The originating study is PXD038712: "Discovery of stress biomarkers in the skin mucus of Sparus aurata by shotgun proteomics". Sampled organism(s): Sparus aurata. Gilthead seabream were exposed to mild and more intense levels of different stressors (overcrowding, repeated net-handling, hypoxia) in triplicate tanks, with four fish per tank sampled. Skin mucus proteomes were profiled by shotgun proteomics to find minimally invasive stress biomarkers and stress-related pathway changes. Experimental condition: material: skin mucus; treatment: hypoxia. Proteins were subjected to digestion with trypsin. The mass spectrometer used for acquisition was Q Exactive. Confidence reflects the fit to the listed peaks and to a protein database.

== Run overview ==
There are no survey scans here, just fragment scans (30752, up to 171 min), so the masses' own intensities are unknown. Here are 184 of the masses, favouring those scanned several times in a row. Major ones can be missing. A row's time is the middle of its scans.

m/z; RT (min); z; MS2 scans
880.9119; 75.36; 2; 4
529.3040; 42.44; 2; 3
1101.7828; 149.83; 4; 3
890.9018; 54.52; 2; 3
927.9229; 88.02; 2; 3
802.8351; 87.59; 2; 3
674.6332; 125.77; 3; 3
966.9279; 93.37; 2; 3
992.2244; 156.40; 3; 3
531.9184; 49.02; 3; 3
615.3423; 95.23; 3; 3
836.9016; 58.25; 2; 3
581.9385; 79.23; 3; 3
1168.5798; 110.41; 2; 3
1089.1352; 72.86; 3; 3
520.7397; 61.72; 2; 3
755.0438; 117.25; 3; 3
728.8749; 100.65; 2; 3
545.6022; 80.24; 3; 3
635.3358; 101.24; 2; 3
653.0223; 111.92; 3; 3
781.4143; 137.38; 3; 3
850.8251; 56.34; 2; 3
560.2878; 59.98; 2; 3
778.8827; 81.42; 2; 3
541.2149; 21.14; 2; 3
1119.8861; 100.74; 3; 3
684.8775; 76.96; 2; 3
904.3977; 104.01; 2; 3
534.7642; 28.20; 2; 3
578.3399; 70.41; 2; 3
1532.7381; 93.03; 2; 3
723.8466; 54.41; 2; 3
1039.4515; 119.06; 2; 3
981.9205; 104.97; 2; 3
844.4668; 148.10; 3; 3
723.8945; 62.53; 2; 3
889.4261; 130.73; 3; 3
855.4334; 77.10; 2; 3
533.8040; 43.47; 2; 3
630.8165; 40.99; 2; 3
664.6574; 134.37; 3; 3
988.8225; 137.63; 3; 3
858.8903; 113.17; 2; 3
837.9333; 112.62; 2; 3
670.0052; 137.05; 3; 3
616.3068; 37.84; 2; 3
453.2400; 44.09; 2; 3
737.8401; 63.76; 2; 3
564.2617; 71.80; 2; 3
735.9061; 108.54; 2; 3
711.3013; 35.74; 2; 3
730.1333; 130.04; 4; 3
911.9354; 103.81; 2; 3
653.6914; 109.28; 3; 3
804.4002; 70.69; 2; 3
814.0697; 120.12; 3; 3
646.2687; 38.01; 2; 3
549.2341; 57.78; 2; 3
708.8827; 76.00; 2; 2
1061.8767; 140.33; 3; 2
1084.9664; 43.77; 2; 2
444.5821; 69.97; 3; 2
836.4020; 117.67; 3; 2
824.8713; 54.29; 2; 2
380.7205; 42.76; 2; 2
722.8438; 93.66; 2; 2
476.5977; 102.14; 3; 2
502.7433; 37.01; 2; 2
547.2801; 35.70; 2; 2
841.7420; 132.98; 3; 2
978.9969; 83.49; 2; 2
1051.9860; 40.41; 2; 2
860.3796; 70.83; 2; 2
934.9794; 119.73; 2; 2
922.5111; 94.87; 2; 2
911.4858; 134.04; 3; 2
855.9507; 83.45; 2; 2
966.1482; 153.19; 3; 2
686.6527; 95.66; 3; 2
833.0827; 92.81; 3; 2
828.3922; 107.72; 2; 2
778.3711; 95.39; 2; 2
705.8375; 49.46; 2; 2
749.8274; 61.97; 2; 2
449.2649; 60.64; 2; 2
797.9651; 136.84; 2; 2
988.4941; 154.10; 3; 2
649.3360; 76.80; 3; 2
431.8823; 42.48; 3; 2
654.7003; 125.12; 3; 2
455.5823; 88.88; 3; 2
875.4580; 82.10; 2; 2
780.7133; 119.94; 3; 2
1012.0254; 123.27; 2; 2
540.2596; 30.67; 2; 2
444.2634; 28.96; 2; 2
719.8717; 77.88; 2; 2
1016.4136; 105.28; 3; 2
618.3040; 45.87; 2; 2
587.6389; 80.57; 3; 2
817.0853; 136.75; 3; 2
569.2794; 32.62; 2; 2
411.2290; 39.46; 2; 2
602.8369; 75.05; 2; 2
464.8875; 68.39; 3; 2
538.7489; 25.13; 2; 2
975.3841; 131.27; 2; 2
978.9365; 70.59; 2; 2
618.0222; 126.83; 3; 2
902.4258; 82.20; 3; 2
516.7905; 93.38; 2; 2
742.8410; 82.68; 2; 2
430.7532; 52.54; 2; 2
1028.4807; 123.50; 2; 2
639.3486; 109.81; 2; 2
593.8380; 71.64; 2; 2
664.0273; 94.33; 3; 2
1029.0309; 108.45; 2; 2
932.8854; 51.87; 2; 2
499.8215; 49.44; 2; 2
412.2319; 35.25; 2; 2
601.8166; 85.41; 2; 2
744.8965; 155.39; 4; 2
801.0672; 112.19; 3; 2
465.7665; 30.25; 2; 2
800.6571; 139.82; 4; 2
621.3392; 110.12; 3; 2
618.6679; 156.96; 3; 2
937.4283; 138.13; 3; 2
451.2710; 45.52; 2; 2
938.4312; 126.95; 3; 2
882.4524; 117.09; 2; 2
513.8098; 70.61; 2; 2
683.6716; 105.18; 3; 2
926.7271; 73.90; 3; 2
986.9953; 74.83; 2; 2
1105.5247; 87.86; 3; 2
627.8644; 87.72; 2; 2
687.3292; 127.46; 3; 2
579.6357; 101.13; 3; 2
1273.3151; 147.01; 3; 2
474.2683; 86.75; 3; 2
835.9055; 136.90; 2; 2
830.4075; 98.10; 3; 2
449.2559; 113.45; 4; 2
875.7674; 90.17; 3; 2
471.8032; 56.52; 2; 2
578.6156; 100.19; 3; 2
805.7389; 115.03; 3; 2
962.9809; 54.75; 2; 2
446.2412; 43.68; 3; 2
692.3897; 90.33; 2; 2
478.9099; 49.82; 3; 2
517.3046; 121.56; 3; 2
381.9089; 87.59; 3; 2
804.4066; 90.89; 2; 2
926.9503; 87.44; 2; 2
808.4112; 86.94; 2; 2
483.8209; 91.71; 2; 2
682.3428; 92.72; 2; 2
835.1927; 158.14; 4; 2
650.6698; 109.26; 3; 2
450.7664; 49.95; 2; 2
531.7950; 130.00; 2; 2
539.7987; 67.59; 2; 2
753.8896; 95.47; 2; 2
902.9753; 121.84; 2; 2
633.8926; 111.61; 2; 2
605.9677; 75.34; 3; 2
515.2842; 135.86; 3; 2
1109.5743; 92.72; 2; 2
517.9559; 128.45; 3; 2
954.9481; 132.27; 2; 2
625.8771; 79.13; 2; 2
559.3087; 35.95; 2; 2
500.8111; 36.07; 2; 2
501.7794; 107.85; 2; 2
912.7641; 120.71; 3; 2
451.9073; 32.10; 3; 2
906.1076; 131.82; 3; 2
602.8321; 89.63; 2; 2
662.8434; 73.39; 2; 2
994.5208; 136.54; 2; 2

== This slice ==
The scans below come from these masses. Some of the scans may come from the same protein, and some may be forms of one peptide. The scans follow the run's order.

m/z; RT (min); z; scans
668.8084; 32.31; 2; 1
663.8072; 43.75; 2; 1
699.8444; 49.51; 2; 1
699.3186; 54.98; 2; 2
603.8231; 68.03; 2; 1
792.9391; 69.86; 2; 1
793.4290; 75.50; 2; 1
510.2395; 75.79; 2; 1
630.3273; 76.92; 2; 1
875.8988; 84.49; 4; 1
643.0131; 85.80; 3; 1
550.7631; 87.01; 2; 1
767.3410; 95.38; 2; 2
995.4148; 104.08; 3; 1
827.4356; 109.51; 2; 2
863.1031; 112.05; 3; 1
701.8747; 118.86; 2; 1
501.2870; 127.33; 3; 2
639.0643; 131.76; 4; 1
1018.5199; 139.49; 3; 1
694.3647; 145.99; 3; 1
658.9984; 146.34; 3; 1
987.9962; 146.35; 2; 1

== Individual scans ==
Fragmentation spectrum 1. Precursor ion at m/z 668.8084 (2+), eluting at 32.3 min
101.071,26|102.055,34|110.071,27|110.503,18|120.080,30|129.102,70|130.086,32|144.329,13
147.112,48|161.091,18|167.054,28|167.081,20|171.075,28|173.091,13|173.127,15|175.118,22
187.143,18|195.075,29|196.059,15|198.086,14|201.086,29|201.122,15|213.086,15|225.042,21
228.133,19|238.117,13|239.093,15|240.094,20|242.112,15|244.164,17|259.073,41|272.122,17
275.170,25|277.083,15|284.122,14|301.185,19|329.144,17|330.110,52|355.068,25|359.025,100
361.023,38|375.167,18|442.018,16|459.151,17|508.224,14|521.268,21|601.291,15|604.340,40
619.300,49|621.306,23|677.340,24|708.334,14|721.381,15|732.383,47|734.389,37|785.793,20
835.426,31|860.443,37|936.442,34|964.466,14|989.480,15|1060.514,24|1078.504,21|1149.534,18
Fragment matches: 147.112 [y1 +K] | 275.170 [y3 +GA] | 619.300 [y6 +SQE] | 732.383 [y7 +L] | 860.443 [y8 +Q] | 989.480 [y9 +E] | 1060.514 [y10 +A] | 277.083 [b2 +EM(ox)] | 129.102 [y1-H2O] | 130.086 [y1-NH3] | 201.122 [y2-NH3] | 601.291 [y6-H2O] | 213.086 [b2-CH4SO] | 259.073 [b2-H2O] | 284.122 [b3-CH4SO] | 330.110 [b3-H2O] | 459.151 [b4-H2O] | 102.055 [a1] | 329.144 [int(AEQ)] | 101.071 [imm. Q]
ID: EM(ox)AEQLSQEGAK, 0.99
From: AMP deaminase (AMPD3, A0A671TUS2)

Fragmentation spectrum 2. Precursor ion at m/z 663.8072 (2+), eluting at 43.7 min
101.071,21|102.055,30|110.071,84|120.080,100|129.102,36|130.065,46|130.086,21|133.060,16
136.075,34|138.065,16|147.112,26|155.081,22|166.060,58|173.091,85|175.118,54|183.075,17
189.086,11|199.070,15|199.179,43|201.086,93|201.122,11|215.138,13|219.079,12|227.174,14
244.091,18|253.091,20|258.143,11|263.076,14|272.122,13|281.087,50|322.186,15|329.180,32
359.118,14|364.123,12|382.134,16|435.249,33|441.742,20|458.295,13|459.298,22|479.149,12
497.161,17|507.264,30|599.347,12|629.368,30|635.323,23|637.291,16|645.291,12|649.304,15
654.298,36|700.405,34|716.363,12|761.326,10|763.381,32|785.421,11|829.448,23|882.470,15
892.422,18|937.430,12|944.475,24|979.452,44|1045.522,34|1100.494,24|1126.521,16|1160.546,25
Fragment matches: 175.118 [y1 +R] | 322.186 [y2 +F] | 507.264 [y4 +GQ] | 635.323 [y5 +Q] | 763.381 [y6 +Q] | 892.422 [y7 +E] | 979.452 [y8 +S] | 1126.521 [y9 +F] | 201.086 [b2 +EA] | 183.075 [b2-H2O] | 102.055 [a1] | 173.091 [a2] | 101.071 [imm. Q] | 120.080 [imm. F]
ID: EAFSEQQGQFR, 0.99
From: Golgin B1 (golgb1, A0A671VXN4)

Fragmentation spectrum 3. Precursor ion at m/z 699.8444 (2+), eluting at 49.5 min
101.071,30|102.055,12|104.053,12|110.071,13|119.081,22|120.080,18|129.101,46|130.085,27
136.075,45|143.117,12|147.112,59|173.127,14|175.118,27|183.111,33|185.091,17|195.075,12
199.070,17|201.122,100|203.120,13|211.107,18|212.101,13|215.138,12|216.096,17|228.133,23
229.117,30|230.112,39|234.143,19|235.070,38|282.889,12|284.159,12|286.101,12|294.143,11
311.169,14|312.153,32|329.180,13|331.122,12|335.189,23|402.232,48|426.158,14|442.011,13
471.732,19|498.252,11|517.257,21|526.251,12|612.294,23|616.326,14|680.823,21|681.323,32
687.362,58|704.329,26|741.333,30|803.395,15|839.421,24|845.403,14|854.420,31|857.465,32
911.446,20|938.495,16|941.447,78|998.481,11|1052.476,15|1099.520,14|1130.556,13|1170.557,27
Fragment matches: 147.112 [y1 +K] | 234.143 [y2 +S] | 335.189 [y3 +T] | 498.252 [y4 +Y] | 612.294 [y5 +N] | 741.333 [y6 +E] | 854.420 [y7 +L] | 941.447 [y8 +S] | 1170.557 [y10 +TQ] | 229.117 [b2 +EV] | 129.101 [y1-H2O] | 130.085 [y1-NH3] | 1052.476 [y9-NH3] | 526.251 [y9-H2O 2+] | 211.107 [b2-H2O] | 312.153 [b3-H2O] | 102.055 [a1] | 201.122 [a2] | 311.169 [int(VTQ-H2O)] | 329.180 [int(VTQ)] | 101.071 [imm. Q] | 136.075 [imm. Y]
ID: EVTQSLENYTSK, 0.99
From: Trafficking protein particle complex subunit 9 (TRAPPC9, A0A671UT28)

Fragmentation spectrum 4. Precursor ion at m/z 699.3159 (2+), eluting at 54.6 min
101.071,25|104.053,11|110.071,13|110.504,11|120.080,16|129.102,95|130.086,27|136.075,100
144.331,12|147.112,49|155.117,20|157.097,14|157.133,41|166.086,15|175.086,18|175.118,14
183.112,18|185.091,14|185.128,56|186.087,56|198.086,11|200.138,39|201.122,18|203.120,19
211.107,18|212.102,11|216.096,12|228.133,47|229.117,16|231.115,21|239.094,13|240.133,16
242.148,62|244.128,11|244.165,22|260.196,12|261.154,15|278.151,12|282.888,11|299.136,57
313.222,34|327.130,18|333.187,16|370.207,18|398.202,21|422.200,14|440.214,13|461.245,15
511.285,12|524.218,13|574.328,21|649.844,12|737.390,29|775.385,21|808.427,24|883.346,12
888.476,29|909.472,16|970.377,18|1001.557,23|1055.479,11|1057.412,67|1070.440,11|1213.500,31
Fragment matches: 147.112 [y1 +K] | 278.151 [y2 +M] | 524.218 [y4 +MD] | 883.346 [y7 +TEE] | 970.377 [y8 +S] | 1057.412 [y9 +S] | 1213.500 [y11 +GV] | 185.128 [b2 +IA] | 242.148 [b3 +G] | 129.102 [y1-H2O] | 130.086 [y1-NH3] | 157.133 [a2] | 228.133 [int(AGV)] | 244.128 [int(GVS)] | 104.053 [imm. M]
ID: IAGVSSTEEMDMK, 0.99
From: E3 ubiquitin protein ligase (RNF40, A0A671W5H6)

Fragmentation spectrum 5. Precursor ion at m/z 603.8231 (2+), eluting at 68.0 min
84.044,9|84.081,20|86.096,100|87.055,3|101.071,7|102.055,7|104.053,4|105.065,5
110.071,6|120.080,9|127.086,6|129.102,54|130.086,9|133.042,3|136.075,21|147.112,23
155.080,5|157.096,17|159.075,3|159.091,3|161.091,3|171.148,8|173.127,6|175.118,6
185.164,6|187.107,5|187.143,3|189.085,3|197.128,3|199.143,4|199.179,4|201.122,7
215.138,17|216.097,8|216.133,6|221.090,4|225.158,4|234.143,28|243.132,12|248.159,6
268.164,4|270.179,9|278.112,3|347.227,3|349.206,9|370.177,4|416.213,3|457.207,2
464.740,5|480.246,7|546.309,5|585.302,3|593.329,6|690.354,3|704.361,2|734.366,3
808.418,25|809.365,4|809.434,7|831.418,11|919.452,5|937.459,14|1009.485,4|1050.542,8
Fragment matches: 147.112 [y1 +K] | 248.159 [y2 +T] | 349.206 [y3 +T] | 480.246 [y4 +M] | 593.329 [y5 +L] | 808.418 [y7 +SQ] | 937.459 [y8 +E] | 1050.542 [y9 +L] | 157.096 [b2 +GV] | 270.179 [b3 +L] | 130.086 [y1-NH3] | 704.361 [y6-NH3] | 919.452 [y8-H2O] | 129.102 [a2] | 215.138 [int(LE-CO)] | 216.097 [int(SQ)] | 243.132 [int(LE)] | 84.044 [imm. E-H2O] | 84.081 [imm. K-NH3] | 86.096 [imm. L/I] | 101.071 [imm. Q] | 102.055 [imm. E] | 104.053 [imm. M]
ID: GVLESQLMTTK, 0.99
From: Golgin B1 (golgb1, A0A671VXN4)

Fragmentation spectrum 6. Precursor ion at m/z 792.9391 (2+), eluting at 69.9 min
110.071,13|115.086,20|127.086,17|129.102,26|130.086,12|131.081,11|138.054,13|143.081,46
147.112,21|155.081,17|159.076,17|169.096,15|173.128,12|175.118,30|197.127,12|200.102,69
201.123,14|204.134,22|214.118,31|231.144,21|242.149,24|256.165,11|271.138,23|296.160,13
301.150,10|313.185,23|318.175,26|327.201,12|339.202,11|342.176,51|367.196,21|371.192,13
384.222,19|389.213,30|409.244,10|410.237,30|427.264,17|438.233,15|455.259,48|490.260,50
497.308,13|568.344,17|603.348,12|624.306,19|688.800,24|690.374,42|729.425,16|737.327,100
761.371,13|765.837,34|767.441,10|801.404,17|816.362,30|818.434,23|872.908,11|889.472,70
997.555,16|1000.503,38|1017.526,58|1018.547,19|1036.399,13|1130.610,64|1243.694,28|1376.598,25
Fragment matches: 147.112 [y1 +K] | 204.134 [y2 +G] | 318.175 [y3 +N] | 389.213 [y4 +A] | 490.260 [y5 +T] | 603.348 [y6 +L] | 690.374 [y7 +S] | 818.434 [y8 +Q] | 889.472 [y9 +A] | 1017.526 [y10 +Q] | 1130.610 [y11 +L] | 1243.694 [y12 +L] | 143.081 [b2 +AA] | 214.118 [b3 +A] | 342.176 [b4 +Q] | 455.259 [b5 +L] | 568.344 [b6 +L] | 767.441 [b8 +QA] | 129.102 [y1-H2O] | 130.086 [y1-NH3] | 301.150 [y3-NH3] | 801.404 [y8-NH3] | 1000.503 [y10-NH3] | 438.233 [b5-NH3] | 115.086 [a2] | 427.264 [a5] | 173.128 [int(SL-CO)] | 200.102 [int(AQ)] | 201.123 [int(SL)] | 242.149 [int(QL)] | 271.138 [int(AAQ)] | 313.185 [int(AQL)] | 384.222 [int(AAQL)]
ID: AAAQLLQAQSLTANGK, 0.99
From: Septin (SEPTIN10, A0A671WK05)

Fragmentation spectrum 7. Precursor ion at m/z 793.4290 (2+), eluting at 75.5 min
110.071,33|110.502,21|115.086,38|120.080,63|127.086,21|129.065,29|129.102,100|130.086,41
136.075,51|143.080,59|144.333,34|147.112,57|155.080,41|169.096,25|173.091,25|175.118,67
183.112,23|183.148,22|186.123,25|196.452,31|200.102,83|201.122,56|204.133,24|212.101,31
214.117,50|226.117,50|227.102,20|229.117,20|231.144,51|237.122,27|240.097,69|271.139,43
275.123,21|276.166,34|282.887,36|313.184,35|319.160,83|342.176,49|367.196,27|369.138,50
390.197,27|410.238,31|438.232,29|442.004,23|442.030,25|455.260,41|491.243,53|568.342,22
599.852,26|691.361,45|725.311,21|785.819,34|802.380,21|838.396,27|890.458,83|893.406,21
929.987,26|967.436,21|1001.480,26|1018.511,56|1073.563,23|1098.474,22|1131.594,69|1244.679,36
Relative to scan 6, this peptide measures about 0.98 Da heavier. The peaks in common include scan 6's b2, b3, b4, b5, b6, y1 and y2. Moved by the same mass: scan 6's y3 to 319.160, y4 to 390.197, y5 to 491.243, y7 to 691.361, y9 to 890.458.
Fragment matches: 147.112 [y1 +K] | 204.133 [y2 +G] | 319.160 [y3 +N(deam)] | 390.197 [y4 +A] | 491.243 [y5 +T] | 691.361 [y7 +SL] | 890.458 [y9 +AQ] | 1018.511 [y10 +Q] | 1131.594 [y11 +L] | 1244.679 [y12 +L] | 143.080 [b2 +AA] | 214.117 [b3 +A] | 342.176 [b4 +Q] | 455.260 [b5 +L] | 568.342 [b6 +L] | 129.102 [y1-H2O] | 130.086 [y1-NH3] | 1001.480 [y10-NH3] | 438.232 [b5-NH3] | 115.086 [a2] | 186.123 [a3] | 271.139 [int(AAQ)] | 313.184 [int(AQL)]
ID: AAAQLLQAQSLTAN(deam)GK, 0.99
From: Septin (SEPTIN10, A0A671WK05)

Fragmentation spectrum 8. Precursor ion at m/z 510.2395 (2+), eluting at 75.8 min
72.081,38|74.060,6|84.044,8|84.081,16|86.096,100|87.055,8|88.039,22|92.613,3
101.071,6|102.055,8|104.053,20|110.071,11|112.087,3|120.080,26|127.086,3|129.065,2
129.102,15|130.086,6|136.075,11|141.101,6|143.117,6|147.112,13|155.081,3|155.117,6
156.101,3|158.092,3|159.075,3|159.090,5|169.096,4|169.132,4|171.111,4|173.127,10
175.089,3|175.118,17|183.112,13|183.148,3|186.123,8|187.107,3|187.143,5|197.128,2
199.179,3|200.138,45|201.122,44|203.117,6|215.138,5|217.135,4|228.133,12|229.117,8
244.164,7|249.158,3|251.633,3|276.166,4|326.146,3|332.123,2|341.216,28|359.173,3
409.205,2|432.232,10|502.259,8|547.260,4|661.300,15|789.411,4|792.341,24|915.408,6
Fragment matches: 175.118 [y1 +R] | 432.232 [y3 +AW] | 547.260 [y4 +D] | 661.300 [y5 +N] | 792.341 [y6 +M] | 228.133 [b2 +NL] | 359.173 [b3 +M] | 158.092 [y1-NH3] | 87.055 [a1] | 200.138 [a2] | 86.096 [imm. L/I] | 88.039 [imm. D] | 104.053 [imm. M] | 112.087 [imm. R-NH3] | 159.090 [imm. W]
ID: NLMNDAWR, 0.99
From: Insulin-degrading enzyme (IDE, A0A671UB15)

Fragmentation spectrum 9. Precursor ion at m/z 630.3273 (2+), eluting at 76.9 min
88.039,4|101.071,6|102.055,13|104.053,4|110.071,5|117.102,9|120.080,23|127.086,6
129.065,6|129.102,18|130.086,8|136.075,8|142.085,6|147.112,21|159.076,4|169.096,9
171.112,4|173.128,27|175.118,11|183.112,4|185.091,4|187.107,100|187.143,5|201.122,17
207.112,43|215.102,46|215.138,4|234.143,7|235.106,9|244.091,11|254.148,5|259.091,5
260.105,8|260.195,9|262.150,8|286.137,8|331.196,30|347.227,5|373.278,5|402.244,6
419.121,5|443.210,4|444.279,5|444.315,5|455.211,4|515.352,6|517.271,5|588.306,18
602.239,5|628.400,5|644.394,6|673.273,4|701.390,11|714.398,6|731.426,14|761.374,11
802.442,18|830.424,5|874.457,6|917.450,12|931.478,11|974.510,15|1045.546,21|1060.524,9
Fragment matches: 147.112 [y1 +K] | 260.195 [y2 +L] | 373.278 [y3 +L] | 444.315 [y4 +A] | 515.352 [y5 +A] | 644.394 [y6 +E] | 731.426 [y7 +S] | 974.510 [y10 +GDA] | 1045.546 [y11 +A] | 215.102 [b2 +DV] | 286.137 [b3 +A] | 129.102 [y1-H2O] | 130.086 [y1-NH3] | 714.398 [y7-NH3] | 88.039 [a1] | 187.107 [a2] | 244.091 [int(AGD)] | 102.055 [imm. E]
ID: DVAGDASEAALLK, 0.99
From: Sodium/potassium-transporting ATPase subunit alpha (ATP1A1, A0A671YXN3)
Looks chimeric with: SLEETLADVQR, charge 2, m/z 630.83; its peaks: 175.118 [y1] | 201.122 [b2] | 402.244 [y3] | 517.271 [y4] | 588.306 [y5] | 701.390 [y6] | 802.442 [y7] | 931.478 [y8] | 1060.524 [y9]

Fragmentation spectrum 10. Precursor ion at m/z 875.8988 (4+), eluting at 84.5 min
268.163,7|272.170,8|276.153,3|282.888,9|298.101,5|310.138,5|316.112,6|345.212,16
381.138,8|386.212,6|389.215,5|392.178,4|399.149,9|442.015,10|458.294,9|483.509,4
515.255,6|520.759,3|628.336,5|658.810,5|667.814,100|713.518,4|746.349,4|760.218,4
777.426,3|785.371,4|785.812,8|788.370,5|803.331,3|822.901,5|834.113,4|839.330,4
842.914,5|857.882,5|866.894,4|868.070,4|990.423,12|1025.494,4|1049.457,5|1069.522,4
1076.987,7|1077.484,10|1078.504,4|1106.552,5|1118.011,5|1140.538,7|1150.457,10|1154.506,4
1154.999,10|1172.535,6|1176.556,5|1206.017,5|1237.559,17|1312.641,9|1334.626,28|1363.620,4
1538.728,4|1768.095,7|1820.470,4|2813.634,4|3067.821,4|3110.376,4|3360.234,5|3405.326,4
Fragment matches: 272.170 [y2 +PR] | 386.212 [y3 +N] | 515.255 [y4 +E] | 628.336 [y5 +I] | 788.370 [y6 +C(cam)] | 990.423 [y8 +DS] | 1150.457 [y9 +C(cam)] | 1172.535 [b10] | 1076.987 [b19 2+] | 1154.506 [b10-H2O] | 1118.011 [b20-NH3 2+] | 1077.484 [b19 2+ 13C]
ID: EAEEVKEEEVKEEPLGPDDVVC(cam)DSC(cam)IENPR, 0.90
From: Tripartite motif containing 16 (trim16, A0A671XPR1)

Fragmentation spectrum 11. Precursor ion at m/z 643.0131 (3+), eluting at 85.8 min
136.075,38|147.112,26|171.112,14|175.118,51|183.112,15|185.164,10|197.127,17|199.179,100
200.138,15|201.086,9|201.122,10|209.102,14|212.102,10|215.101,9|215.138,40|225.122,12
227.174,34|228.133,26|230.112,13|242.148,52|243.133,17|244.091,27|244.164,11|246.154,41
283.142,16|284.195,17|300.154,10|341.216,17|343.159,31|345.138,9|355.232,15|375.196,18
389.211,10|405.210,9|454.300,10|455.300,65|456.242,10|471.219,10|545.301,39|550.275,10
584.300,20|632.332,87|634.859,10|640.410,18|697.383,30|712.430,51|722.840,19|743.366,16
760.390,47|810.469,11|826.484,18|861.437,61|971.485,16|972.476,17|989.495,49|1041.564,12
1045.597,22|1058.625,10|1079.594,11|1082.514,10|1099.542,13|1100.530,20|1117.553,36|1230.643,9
Fragment matches: 175.118 [y1 +R] | 246.154 [y2 +A] | 375.196 [y3 +E] | 545.301 [y5 +GL] | 632.332 [y6 +S] | 760.390 [y7 +Q] | 861.437 [y8 +T] | 989.495 [y9 +Q] | 1117.553 [y10 +Q] | 1230.643 [y11 +I] | 227.174 [b2 +II] | 284.195 [b3 +G] | 355.232 [b4 +A] | 454.300 [b5 +V] | 697.383 [b7 +DQ] | 810.469 [b8 +I] | 743.366 [y7-NH3] | 971.485 [y9-H2O] | 972.476 [y9-NH3] | 1099.542 [y10-H2O] | 1100.530 [y10-NH3] | 550.275 [y10-H2O 2+] | 199.179 [a2] | 171.112 [int(IG)] | 201.086 [int(EA)] | 212.102 [int(QT-H2O)] | 215.101 [int(VD)] | 215.138 [int(LE-CO)] | 225.122 [int(LE-H2O)] | 228.133 [int(GAV)] | 230.112 [int(QT)] | 242.148 [int(QI)] | 243.133 [int(LE)] | 244.091 [int(DQ)] | 300.154 [int(GLE)] | 341.216 [int(IGAV)] | 343.159 [int(VDQ)] | 456.242 [int(VDQI)]
ID: IIGAVDQIQQTQSGLEAR, 0.99
From: Caveolae associated protein 1b (CAVIN1, A0A671V3P7)

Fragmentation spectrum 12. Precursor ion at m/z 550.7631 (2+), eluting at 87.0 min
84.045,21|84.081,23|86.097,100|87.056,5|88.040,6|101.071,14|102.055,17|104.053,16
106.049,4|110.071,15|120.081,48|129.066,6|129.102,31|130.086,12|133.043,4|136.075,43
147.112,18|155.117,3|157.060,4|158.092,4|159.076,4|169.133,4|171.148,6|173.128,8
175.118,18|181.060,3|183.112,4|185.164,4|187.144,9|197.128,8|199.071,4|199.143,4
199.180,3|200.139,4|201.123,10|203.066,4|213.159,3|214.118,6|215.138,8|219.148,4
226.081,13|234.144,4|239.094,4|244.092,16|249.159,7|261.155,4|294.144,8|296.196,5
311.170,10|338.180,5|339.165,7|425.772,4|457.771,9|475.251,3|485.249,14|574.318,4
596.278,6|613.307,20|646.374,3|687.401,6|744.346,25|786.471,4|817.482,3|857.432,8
Fragment matches: 175.118 [y1 +R] | 338.180 [y2 +Y] | 485.249 [y3 +F] | 613.307 [y4 +Q] | 744.346 [y5 +M] | 857.432 [y6 +I] | 244.092 [b2 +EN] | 158.092 [y1-NH3] | 596.278 [y4-NH3] | 226.081 [b2-H2O] | 339.165 [b3-H2O] | 102.055 [a1] | 84.045 [imm. E-H2O] | 86.097 [imm. L/I] | 87.056 [imm. N] | 101.071 [imm. Q] | 104.053 [imm. M] | 120.081 [imm. F] | 136.075 [imm. Y]
ID: ENIMQFYR, 0.99
From: Insulin-degrading enzyme (IDE, A0A671UB15)

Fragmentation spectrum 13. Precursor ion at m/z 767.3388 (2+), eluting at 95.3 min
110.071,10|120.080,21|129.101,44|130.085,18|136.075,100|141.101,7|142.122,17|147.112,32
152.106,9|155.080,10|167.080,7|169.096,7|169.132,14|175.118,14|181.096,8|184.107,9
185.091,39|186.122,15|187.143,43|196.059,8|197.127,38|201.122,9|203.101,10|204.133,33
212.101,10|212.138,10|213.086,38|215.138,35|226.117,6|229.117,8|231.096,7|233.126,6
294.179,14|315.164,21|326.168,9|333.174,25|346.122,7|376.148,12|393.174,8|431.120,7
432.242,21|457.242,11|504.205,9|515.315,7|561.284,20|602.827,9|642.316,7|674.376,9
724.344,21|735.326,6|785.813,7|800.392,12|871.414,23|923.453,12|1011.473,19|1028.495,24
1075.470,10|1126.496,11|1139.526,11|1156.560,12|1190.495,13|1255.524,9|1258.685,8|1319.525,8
Fragment matches: 147.112 [y1 +K] | 204.133 [y2 +G] | 333.174 [y3 +E] | 432.242 [y4 +V] | 561.284 [y5 +E] | 724.344 [y6 +Y] | 871.414 [y7 +F] | 1075.470 [y9 +GM(ox)] | 1190.495 [y10 +D] | 1319.525 [y11 +E] | 215.138 [b2 +LT] | 129.101 [y1-H2O] | 130.085 [y1-NH3] | 186.122 [y2-H2O] | 315.164 [y3-H2O] | 1011.473 [y9-CH4SO] | 1126.496 [y10-CH4SO] | 197.127 [b2-H2O] | 326.168 [b3-H2O] | 187.143 [a2] | 201.122 [int(EV-CO)] | 203.101 [int(TE-CO)] | 229.117 [int(EV)] | 231.096 [int(TE)] | 346.122 [int(TED)] | 120.080 [imm. F] | 136.075 [imm. Y]
ID: LTEDGM(ox)FYEVEGK, 0.99
From: Translationally-controlled tumor protein homolog (TPT1, A0A671WRH3)
Looks chimeric with: DPYQDINTQYFK, charge 2, m/z 766.36; its peaks: 213.086 [b2] | 294.179 [y2] | 376.148 [b3] | 457.242 [y3] | 504.205 [b4] | 800.392 [y6] | 1028.495 [y8] | 1156.560 [y9]

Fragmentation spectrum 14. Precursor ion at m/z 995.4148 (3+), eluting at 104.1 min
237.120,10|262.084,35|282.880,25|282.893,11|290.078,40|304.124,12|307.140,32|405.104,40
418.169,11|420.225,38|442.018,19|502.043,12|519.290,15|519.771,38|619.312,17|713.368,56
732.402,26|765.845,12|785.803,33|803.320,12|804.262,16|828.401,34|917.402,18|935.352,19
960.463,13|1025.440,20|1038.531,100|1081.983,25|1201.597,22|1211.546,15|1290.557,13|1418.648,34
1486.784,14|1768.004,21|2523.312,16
Fragment matches: 307.140 [y2 +C(cam)K] | 420.225 [y3 +L] | 519.290 [y4 +V] | 713.368 [y6 +GH] | 828.401 [y7 +D] | 1038.531 [y9 +PL] | 519.771 [y9 2+] | 1201.597 [y10 +Y] | 1418.648 [y12 +GC(cam)] | 917.402 [y16 2+] | 1025.440 [y18 2+ +SE] | 1081.983 [y19 2+ +L] | 1290.557 [y23 2+] | 290.078 [b2 +C(cam)E] | 405.104 [b3 +D] | 935.352 [b8] | 804.262 [b7-H2O] | 262.084 [a2] | 619.312 [int(PLDGHV)]
ID: C(cam)EDC(cam)GSLLSEGDN(deam)QGC(cam)YPLDGHVLC(cam)K, 0.75; or C(cam)EDC(cam)GSLLSEGDNQ(deam)GC(cam)YPLDGHVLC(cam)K, 0.15
From: LIM domain containing preferred translocation partner in lipoma (LPP, A0A671UUK3)

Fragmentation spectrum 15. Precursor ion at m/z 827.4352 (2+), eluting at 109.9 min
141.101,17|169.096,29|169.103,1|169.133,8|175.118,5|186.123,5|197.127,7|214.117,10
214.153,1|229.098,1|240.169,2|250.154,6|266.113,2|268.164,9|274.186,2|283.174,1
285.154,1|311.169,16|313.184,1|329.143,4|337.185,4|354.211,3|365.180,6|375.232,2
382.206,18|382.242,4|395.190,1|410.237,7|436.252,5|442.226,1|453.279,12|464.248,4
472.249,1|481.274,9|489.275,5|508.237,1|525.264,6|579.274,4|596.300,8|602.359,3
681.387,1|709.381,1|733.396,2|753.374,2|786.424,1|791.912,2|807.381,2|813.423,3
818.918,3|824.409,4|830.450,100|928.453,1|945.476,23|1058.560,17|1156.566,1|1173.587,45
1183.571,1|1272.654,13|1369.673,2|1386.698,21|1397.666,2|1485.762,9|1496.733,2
Fragment matches: none
ID: no peptide assigned

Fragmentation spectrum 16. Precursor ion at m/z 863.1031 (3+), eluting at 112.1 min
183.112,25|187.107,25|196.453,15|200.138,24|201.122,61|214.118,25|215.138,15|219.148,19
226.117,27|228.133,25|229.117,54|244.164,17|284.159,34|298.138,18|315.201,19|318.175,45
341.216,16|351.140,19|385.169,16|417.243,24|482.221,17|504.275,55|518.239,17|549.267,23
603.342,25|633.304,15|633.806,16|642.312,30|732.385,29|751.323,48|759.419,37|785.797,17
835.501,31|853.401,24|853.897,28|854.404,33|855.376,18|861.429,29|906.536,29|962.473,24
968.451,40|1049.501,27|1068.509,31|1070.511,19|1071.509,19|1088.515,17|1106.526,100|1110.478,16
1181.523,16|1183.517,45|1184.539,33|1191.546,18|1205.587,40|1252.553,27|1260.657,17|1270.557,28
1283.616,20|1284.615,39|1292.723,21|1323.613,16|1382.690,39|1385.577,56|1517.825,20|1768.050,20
Fragment matches: 318.175 [y3 +GNK] | 417.243 [y4 +V] | 504.275 [y5 +S] | 603.342 [y6 +V] | 732.385 [y7 +E] | 861.429 [y8 +E] | 962.473 [y9 +T] | 1049.501 [y10 +S] | 1106.526 [y11 +G] | 1205.587 [y12 +V] | 214.118 [b2 +VN] | 855.376 [b8] | 968.451 [b9 +L] | 1283.616 [b12 +PFA] | 642.312 [b12 2+] | 1382.690 [b13 +V] | 1088.515 [y11-H2O] | 298.138 [b3-NH3] | 633.304 [b12-H2O 2+] | 633.806 [b12-NH3 2+]
ID: VNTTMNGHLPFAVVGSTEEVSVGNK, 0.99
From: Septin (SEPTIN10, A0A671WK05)

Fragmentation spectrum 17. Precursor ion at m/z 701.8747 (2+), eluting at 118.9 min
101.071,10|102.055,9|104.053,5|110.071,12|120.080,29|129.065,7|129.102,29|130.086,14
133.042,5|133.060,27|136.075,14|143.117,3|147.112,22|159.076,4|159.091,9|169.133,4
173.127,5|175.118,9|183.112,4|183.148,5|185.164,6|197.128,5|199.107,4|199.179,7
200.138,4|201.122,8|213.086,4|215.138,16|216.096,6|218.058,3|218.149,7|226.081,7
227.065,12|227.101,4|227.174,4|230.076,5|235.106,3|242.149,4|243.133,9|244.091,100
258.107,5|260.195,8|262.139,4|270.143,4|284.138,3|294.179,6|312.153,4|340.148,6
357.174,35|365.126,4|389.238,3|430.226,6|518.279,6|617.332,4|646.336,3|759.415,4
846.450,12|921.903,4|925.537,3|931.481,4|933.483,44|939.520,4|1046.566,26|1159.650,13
Fragment matches: 147.112 [y1 +K] | 260.195 [y2 +L] | 389.238 [y3 +E] | 518.279 [y4 +E] | 646.336 [y5 +Q] | 759.415 [y6 +L] | 846.450 [y7 +S] | 933.483 [y8 +S] | 1046.566 [y9 +I] | 1159.650 [y10 +L] | 244.091 [b2 +DQ] | 357.174 [b3 +L] | 129.102 [y1-H2O] | 130.086 [y1-NH3] | 226.081 [b2-H2O] | 227.065 [b2-NH3] | 340.148 [b3-NH3] | 216.096 [a2] | 173.127 [int(IS-CO)] | 183.112 [int(IS-H2O)] | 199.179 [int(LI-CO)] | 201.122 [int(IS)] | 215.138 [int(EL-CO)] | 227.174 [int(LI)] | 242.149 [int(QL)] | 243.133 [int(EL)] | 258.107 [int(QE)] | 101.071 [imm. Q] | 102.055 [imm. E]
ID: DQLISSLQEELK, 0.99
From: Golgin B1 (golgb1, A0A671VXN4)

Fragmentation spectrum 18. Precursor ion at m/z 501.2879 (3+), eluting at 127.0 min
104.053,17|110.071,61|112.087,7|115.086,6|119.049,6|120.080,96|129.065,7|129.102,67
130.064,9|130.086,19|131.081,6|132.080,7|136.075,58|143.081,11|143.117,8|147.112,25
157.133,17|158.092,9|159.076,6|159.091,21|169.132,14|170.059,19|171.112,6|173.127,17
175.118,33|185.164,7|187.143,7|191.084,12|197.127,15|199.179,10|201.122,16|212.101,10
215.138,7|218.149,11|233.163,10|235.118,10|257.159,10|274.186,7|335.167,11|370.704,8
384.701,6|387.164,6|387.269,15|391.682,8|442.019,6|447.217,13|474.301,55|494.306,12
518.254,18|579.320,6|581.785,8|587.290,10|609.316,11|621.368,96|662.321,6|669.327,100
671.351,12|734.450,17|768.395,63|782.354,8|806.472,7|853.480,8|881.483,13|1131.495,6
Fragment matches: 175.118 [y1 +R] | 274.186 [y2 +V] | 387.269 [y3 +L] | 474.301 [y4 +S] | 621.368 [y5 +F] | 734.450 [y6 +I] | 669.327 [b6] | 335.167 [b6 2+] | 768.395 [b7 +V] | 384.701 [b7 2+] | 881.483 [b8 +I] | 158.092 [y1-NH3] | 257.159 [y2-NH3] | 212.101 [b2-H2O] | 853.480 [a8] | 173.127 [int(SL-CO)] | 201.122 [int(SL)] | 112.087 [imm. R-NH3] | 120.080 [imm. F]
ID: TQRPADVIFSLVR, 0.99
From: DNA replication licensing factor MCM7 (MCM7, A0A671XX92)

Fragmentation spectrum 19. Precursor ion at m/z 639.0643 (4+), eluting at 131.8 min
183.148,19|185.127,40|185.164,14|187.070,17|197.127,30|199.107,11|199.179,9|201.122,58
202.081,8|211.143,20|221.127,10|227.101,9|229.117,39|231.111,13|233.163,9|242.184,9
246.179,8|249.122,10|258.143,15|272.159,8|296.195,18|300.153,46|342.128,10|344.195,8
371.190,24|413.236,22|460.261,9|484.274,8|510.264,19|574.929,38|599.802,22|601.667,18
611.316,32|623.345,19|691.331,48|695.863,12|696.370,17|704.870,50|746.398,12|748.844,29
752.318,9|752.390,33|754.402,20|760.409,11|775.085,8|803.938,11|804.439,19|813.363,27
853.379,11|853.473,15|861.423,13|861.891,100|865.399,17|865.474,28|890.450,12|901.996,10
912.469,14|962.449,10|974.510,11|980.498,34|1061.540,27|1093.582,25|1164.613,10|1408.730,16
Fragment matches: 460.261 [y3 +RER] | 611.316 [y10 2+] | 691.331 [y11 2+ +C(cam)] | 748.844 [y12 2+ +D] | 813.363 [y13 2+ +E] | 861.891 [y14 2+ +P] | 574.929 [y14 3+] | 187.070 [b2 +DA] | 300.153 [b3 +I] | 371.190 [b4 +A] | 484.274 [b5 +L] | 853.379 [y14-NH3 2+] | 272.159 [a3] | 342.128 [int(PED)]
ID: DAIALFTVPEDC(cam)PIGLHEDRER, 0.90
From: AMP deaminase (AMPD3, A0A671TUS2)
Looks chimeric with: LALDLEIATYR, charge 2, m/z 639.36; its peaks: 185.127 [b2] | 413.236 [b4] | 510.264 [y4] | 623.345 [y5] | 752.390 [y6] | 865.474 [y7] | 980.498 [y8] | 1093.582 [y9] | 1164.613 [y10]

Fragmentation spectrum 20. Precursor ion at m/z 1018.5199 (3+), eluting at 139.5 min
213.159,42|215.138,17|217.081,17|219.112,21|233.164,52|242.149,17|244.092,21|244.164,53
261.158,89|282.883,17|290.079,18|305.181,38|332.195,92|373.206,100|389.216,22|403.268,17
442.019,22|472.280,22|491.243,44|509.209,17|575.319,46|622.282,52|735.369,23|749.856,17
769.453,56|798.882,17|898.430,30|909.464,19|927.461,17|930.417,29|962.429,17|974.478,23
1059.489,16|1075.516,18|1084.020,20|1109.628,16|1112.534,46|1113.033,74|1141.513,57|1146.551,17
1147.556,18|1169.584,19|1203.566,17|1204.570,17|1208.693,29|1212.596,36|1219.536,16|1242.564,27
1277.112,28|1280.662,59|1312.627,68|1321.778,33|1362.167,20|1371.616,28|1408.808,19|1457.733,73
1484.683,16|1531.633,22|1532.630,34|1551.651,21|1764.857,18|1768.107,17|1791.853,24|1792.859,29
Fragment matches: 305.181 [y3 +TGK] | 491.243 [y5 +GE] | 622.282 [y6 +M] | 735.369 [y7 +I] | 898.430 [y8 +Y] | 1141.513 [y11 +GDA] | 1242.564 [y12 +T] | 1531.633 [y14 +C(cam)E] | 213.159 [b2 +LV] | 769.453 [b7] | 1109.628 [b11] | 1208.693 [b12 +V] | 1321.778 [b13 +L] | 1408.808 [b14 +S] | 244.092 [int(GDA)] | 1532.630 [y14 13C]
ID: LVVETARPGVSVLSLC(cam)ETGDAYIMGETGK selected as M+1, 0.99
From: Proliferation-associated 2G4, a (PA2G4, A0A671WCM6)

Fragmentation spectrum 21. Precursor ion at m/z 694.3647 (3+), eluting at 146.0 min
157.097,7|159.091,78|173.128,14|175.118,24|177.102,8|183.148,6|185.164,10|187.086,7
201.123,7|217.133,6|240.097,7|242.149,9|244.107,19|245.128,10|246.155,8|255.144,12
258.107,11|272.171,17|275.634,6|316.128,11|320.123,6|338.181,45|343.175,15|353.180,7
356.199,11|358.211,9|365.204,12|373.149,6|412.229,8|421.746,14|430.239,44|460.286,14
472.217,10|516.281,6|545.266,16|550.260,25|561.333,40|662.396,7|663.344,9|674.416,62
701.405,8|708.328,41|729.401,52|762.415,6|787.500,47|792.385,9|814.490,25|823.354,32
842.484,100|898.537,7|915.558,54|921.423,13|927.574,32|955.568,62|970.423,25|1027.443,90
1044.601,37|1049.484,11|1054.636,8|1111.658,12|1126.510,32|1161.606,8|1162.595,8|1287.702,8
Fragment matches: 175.118 [y1 +R] | 272.171 [y2 +P] | 430.239 [y4 +GT] | 545.266 [y5 +D] | 708.328 [y6 +Y] | 823.354 [y7 +D] | 970.423 [y8 +F] | 1027.443 [y9 +G] | 1126.510 [y10 +V] | 729.401 [b7] | 365.204 [b7 2+] | 842.484 [b8 +L] | 421.746 [b8 2+] | 955.568 [b9 +I] | 1054.636 [b10 +V] | 1111.658 [b11 +G] | 255.144 [y2-NH3] | 412.229 [y4-H2O] | 701.405 [a7] | 814.490 [a8] | 927.574 [a9] | 157.097 [int(VG)] | 173.128 [int(IS-CO)] | 201.123 [int(IS)] | 217.133 [int(PF-CO)] | 245.128 [int(PF)] | 320.123 [int(GFD)]
ID: RPFGISALIVGFDYDGTPR, 0.99
From: Proteasome subunit alpha type (PSMA8, A0A671YLA8)

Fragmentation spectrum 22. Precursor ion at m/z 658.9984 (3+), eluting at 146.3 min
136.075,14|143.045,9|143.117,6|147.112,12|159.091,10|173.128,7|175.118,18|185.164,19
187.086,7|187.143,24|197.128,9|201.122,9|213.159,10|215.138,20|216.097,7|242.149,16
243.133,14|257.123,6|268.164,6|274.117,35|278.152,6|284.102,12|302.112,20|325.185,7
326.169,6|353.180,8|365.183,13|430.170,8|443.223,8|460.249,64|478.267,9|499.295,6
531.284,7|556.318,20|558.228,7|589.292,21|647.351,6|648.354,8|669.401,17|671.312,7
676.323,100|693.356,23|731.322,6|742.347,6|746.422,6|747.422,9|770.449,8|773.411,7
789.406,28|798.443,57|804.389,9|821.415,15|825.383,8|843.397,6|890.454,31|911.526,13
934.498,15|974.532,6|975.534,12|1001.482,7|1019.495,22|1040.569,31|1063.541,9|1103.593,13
Fragment matches: 175.118 [y1 +R] | 460.249 [y4 +PTS] | 589.292 [y5 +E] | 676.323 [y6 +S] | 789.406 [y7 +I] | 890.454 [y8 +T] | 1019.495 [y9 +E] | 773.411 [y15 2+] | 302.112 [b2 +DW] | 430.170 [b3 +Q] | 558.228 [b5 +GA] | 671.312 [b6 +L] | 742.347 [b7 +A] | 843.397 [b8 +T] | 443.223 [y4-NH3] | 1001.482 [y9-H2O] | 284.102 [b2-H2O] | 825.383 [b8-H2O] | 274.117 [a2] | 173.128 [int(IS-CO)] | 187.143 [int(TL-CO)] | 197.128 [int(TL-H2O)] | 201.122 [int(IS)] | 215.138 [int(TL)] | 242.149 [int(GAL)] | 243.133 [int(LE)] | 257.123 [int(QGA)] | 159.091 [imm. W]
ID: DWQGALATLETISEPTSR, 0.99
From: NADPH oxidase activator 1 (A0A671WS66)

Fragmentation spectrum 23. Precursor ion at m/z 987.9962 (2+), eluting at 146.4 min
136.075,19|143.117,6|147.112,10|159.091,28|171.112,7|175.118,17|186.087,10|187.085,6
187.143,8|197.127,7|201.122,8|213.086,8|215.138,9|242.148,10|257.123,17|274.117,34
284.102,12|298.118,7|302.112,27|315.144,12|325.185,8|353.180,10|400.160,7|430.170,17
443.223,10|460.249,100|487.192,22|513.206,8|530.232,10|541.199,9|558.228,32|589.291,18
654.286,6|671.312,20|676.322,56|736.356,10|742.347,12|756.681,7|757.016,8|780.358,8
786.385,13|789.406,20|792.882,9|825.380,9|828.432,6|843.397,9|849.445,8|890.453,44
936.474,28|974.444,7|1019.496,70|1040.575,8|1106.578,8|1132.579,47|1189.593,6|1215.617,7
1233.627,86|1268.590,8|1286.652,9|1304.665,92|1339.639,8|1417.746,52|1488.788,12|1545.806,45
The same neutral mass as scan 22, at another charge and at about the same time. The peaks in common include scan 22's b8, y1, y4, y5, y6, y7, y8 and y9.
Fragment matches: 175.118 [y1 +R] | 460.249 [y4 +PTS] | 589.291 [y5 +E] | 676.322 [y6 +S] | 789.406 [y7 +I] | 890.453 [y8 +T] | 1019.496 [y9 +E] | 1132.579 [y10 +L] | 1233.627 [y11 +T] | 1304.665 [y12 +A] | 1417.746 [y13 +L] | 1488.788 [y14 +A] | 1545.806 [y15 +G] | 302.112 [b2 +DW] | 430.170 [b3 +Q] | 487.192 [b4 +G] | 558.228 [b5 +A] | 671.312 [b6 +L] | 742.347 [b7 +A] | 843.397 [b8 +T] | 443.223 [y4-NH3] | 1215.617 [y11-H2O] | 1286.652 [y12-H2O] | 828.432 [y16-H2O 2+] | 284.102 [b2-H2O] | 541.199 [b5-NH3] | 654.286 [b6-NH3] | 825.380 [b8-H2O] | 274.117 [a2] | 530.232 [a5] | 186.087 [int(QG)] | 187.143 [int(TL-CO)] | 197.127 [int(TL-H2O)] | 201.122 [int(IS)] | 215.138 [int(TL)] | 242.148 [int(GAL)] | 257.123 [int(QGA)] | 315.144 [int(WQ)] | 159.091 [imm. W]
ID: DWQGALATLETISEPTSR, 0.99
From: NADPH oxidase activator 1 (A0A671WS66)

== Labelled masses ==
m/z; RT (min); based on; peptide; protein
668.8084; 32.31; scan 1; EM(ox)AEQLSQEGAK; AMPD3
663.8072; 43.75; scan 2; EAFSEQQGQFR; golgb1
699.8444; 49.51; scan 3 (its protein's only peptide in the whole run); EVTQSLENYTSK; TRAPPC9 (rests on one peptide)
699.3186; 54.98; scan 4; IAGVSSTEEMDMK; RNF40
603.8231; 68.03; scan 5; GVLESQLMTTK; golgb1
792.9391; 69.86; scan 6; AAAQLLQAQSLTANGK; SEPTIN10
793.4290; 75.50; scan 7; AAAQLLQAQSLTAN(deam)GK; SEPTIN10
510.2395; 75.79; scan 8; NLMNDAWR; IDE
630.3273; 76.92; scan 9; DVAGDASEAALLK; ATP1A1
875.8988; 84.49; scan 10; EAEEVKEEEVKEEPLGPDDVVC(cam)DSC(cam)IENPR; trim16
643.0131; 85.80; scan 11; IIGAVDQIQQTQSGLEAR; CAVIN1
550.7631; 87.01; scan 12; ENIMQFYR; IDE
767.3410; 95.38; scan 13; LTEDGM(ox)FYEVEGK; TPT1
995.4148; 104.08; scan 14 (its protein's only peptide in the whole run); C(cam)EDC(cam)GSLLSEGDN(deam)QGC(cam)YPLDGHVLC(cam)K (site uncertain); LPP (rests on one peptide)
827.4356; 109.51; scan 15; unlabelled; -
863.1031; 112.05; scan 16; VNTTMNGHLPFAVVGSTEEVSVGNK; SEPTIN10
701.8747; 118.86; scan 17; DQLISSLQEELK; golgb1
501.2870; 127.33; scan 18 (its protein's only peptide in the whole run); TQRPADVIFSLVR; MCM7 (rests on one peptide)
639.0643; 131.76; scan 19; DAIALFTVPEDC(cam)PIGLHEDRER; AMPD3
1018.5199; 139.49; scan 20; LVVETARPGVSVLSLC(cam)ETGDAYIMGETGK selected as M+1; PA2G4
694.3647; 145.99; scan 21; RPFGISALIVGFDYDGTPR; PSMA8
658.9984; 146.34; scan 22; DWQGALATLETISEPTSR; NADPH oxidase activator 1 (A0A671WS66)
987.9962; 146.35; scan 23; DWQGALATLETISEPTSR; NADPH oxidase activator 1 (A0A671WS66)

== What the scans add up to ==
- Scans 1 and 19: 2 peptides of AMP deaminase (AMPD3, A0A671TUS2). These scans cover residues 52-73 and 78-89 of its 782 residues.
- Scans 2, 5 and 17: 3 peptides of Golgin B1 (golgb1, A0A671VXN4). These scans cover residues 891-901, 1029-1039 and 1432-1443 of its 2993 residues.
- Scans 6, 7 and 16: 2 peptides of Septin (SEPTIN10, A0A671WK05). These scans cover residues 225-249 and 401-416 of its 431 residues.
- Scans 8 and 12: 2 peptides of Insulin-degrading enzyme (IDE, A0A671UB15). These scans cover residues 190-197 and 932-939 of its 1017 residues.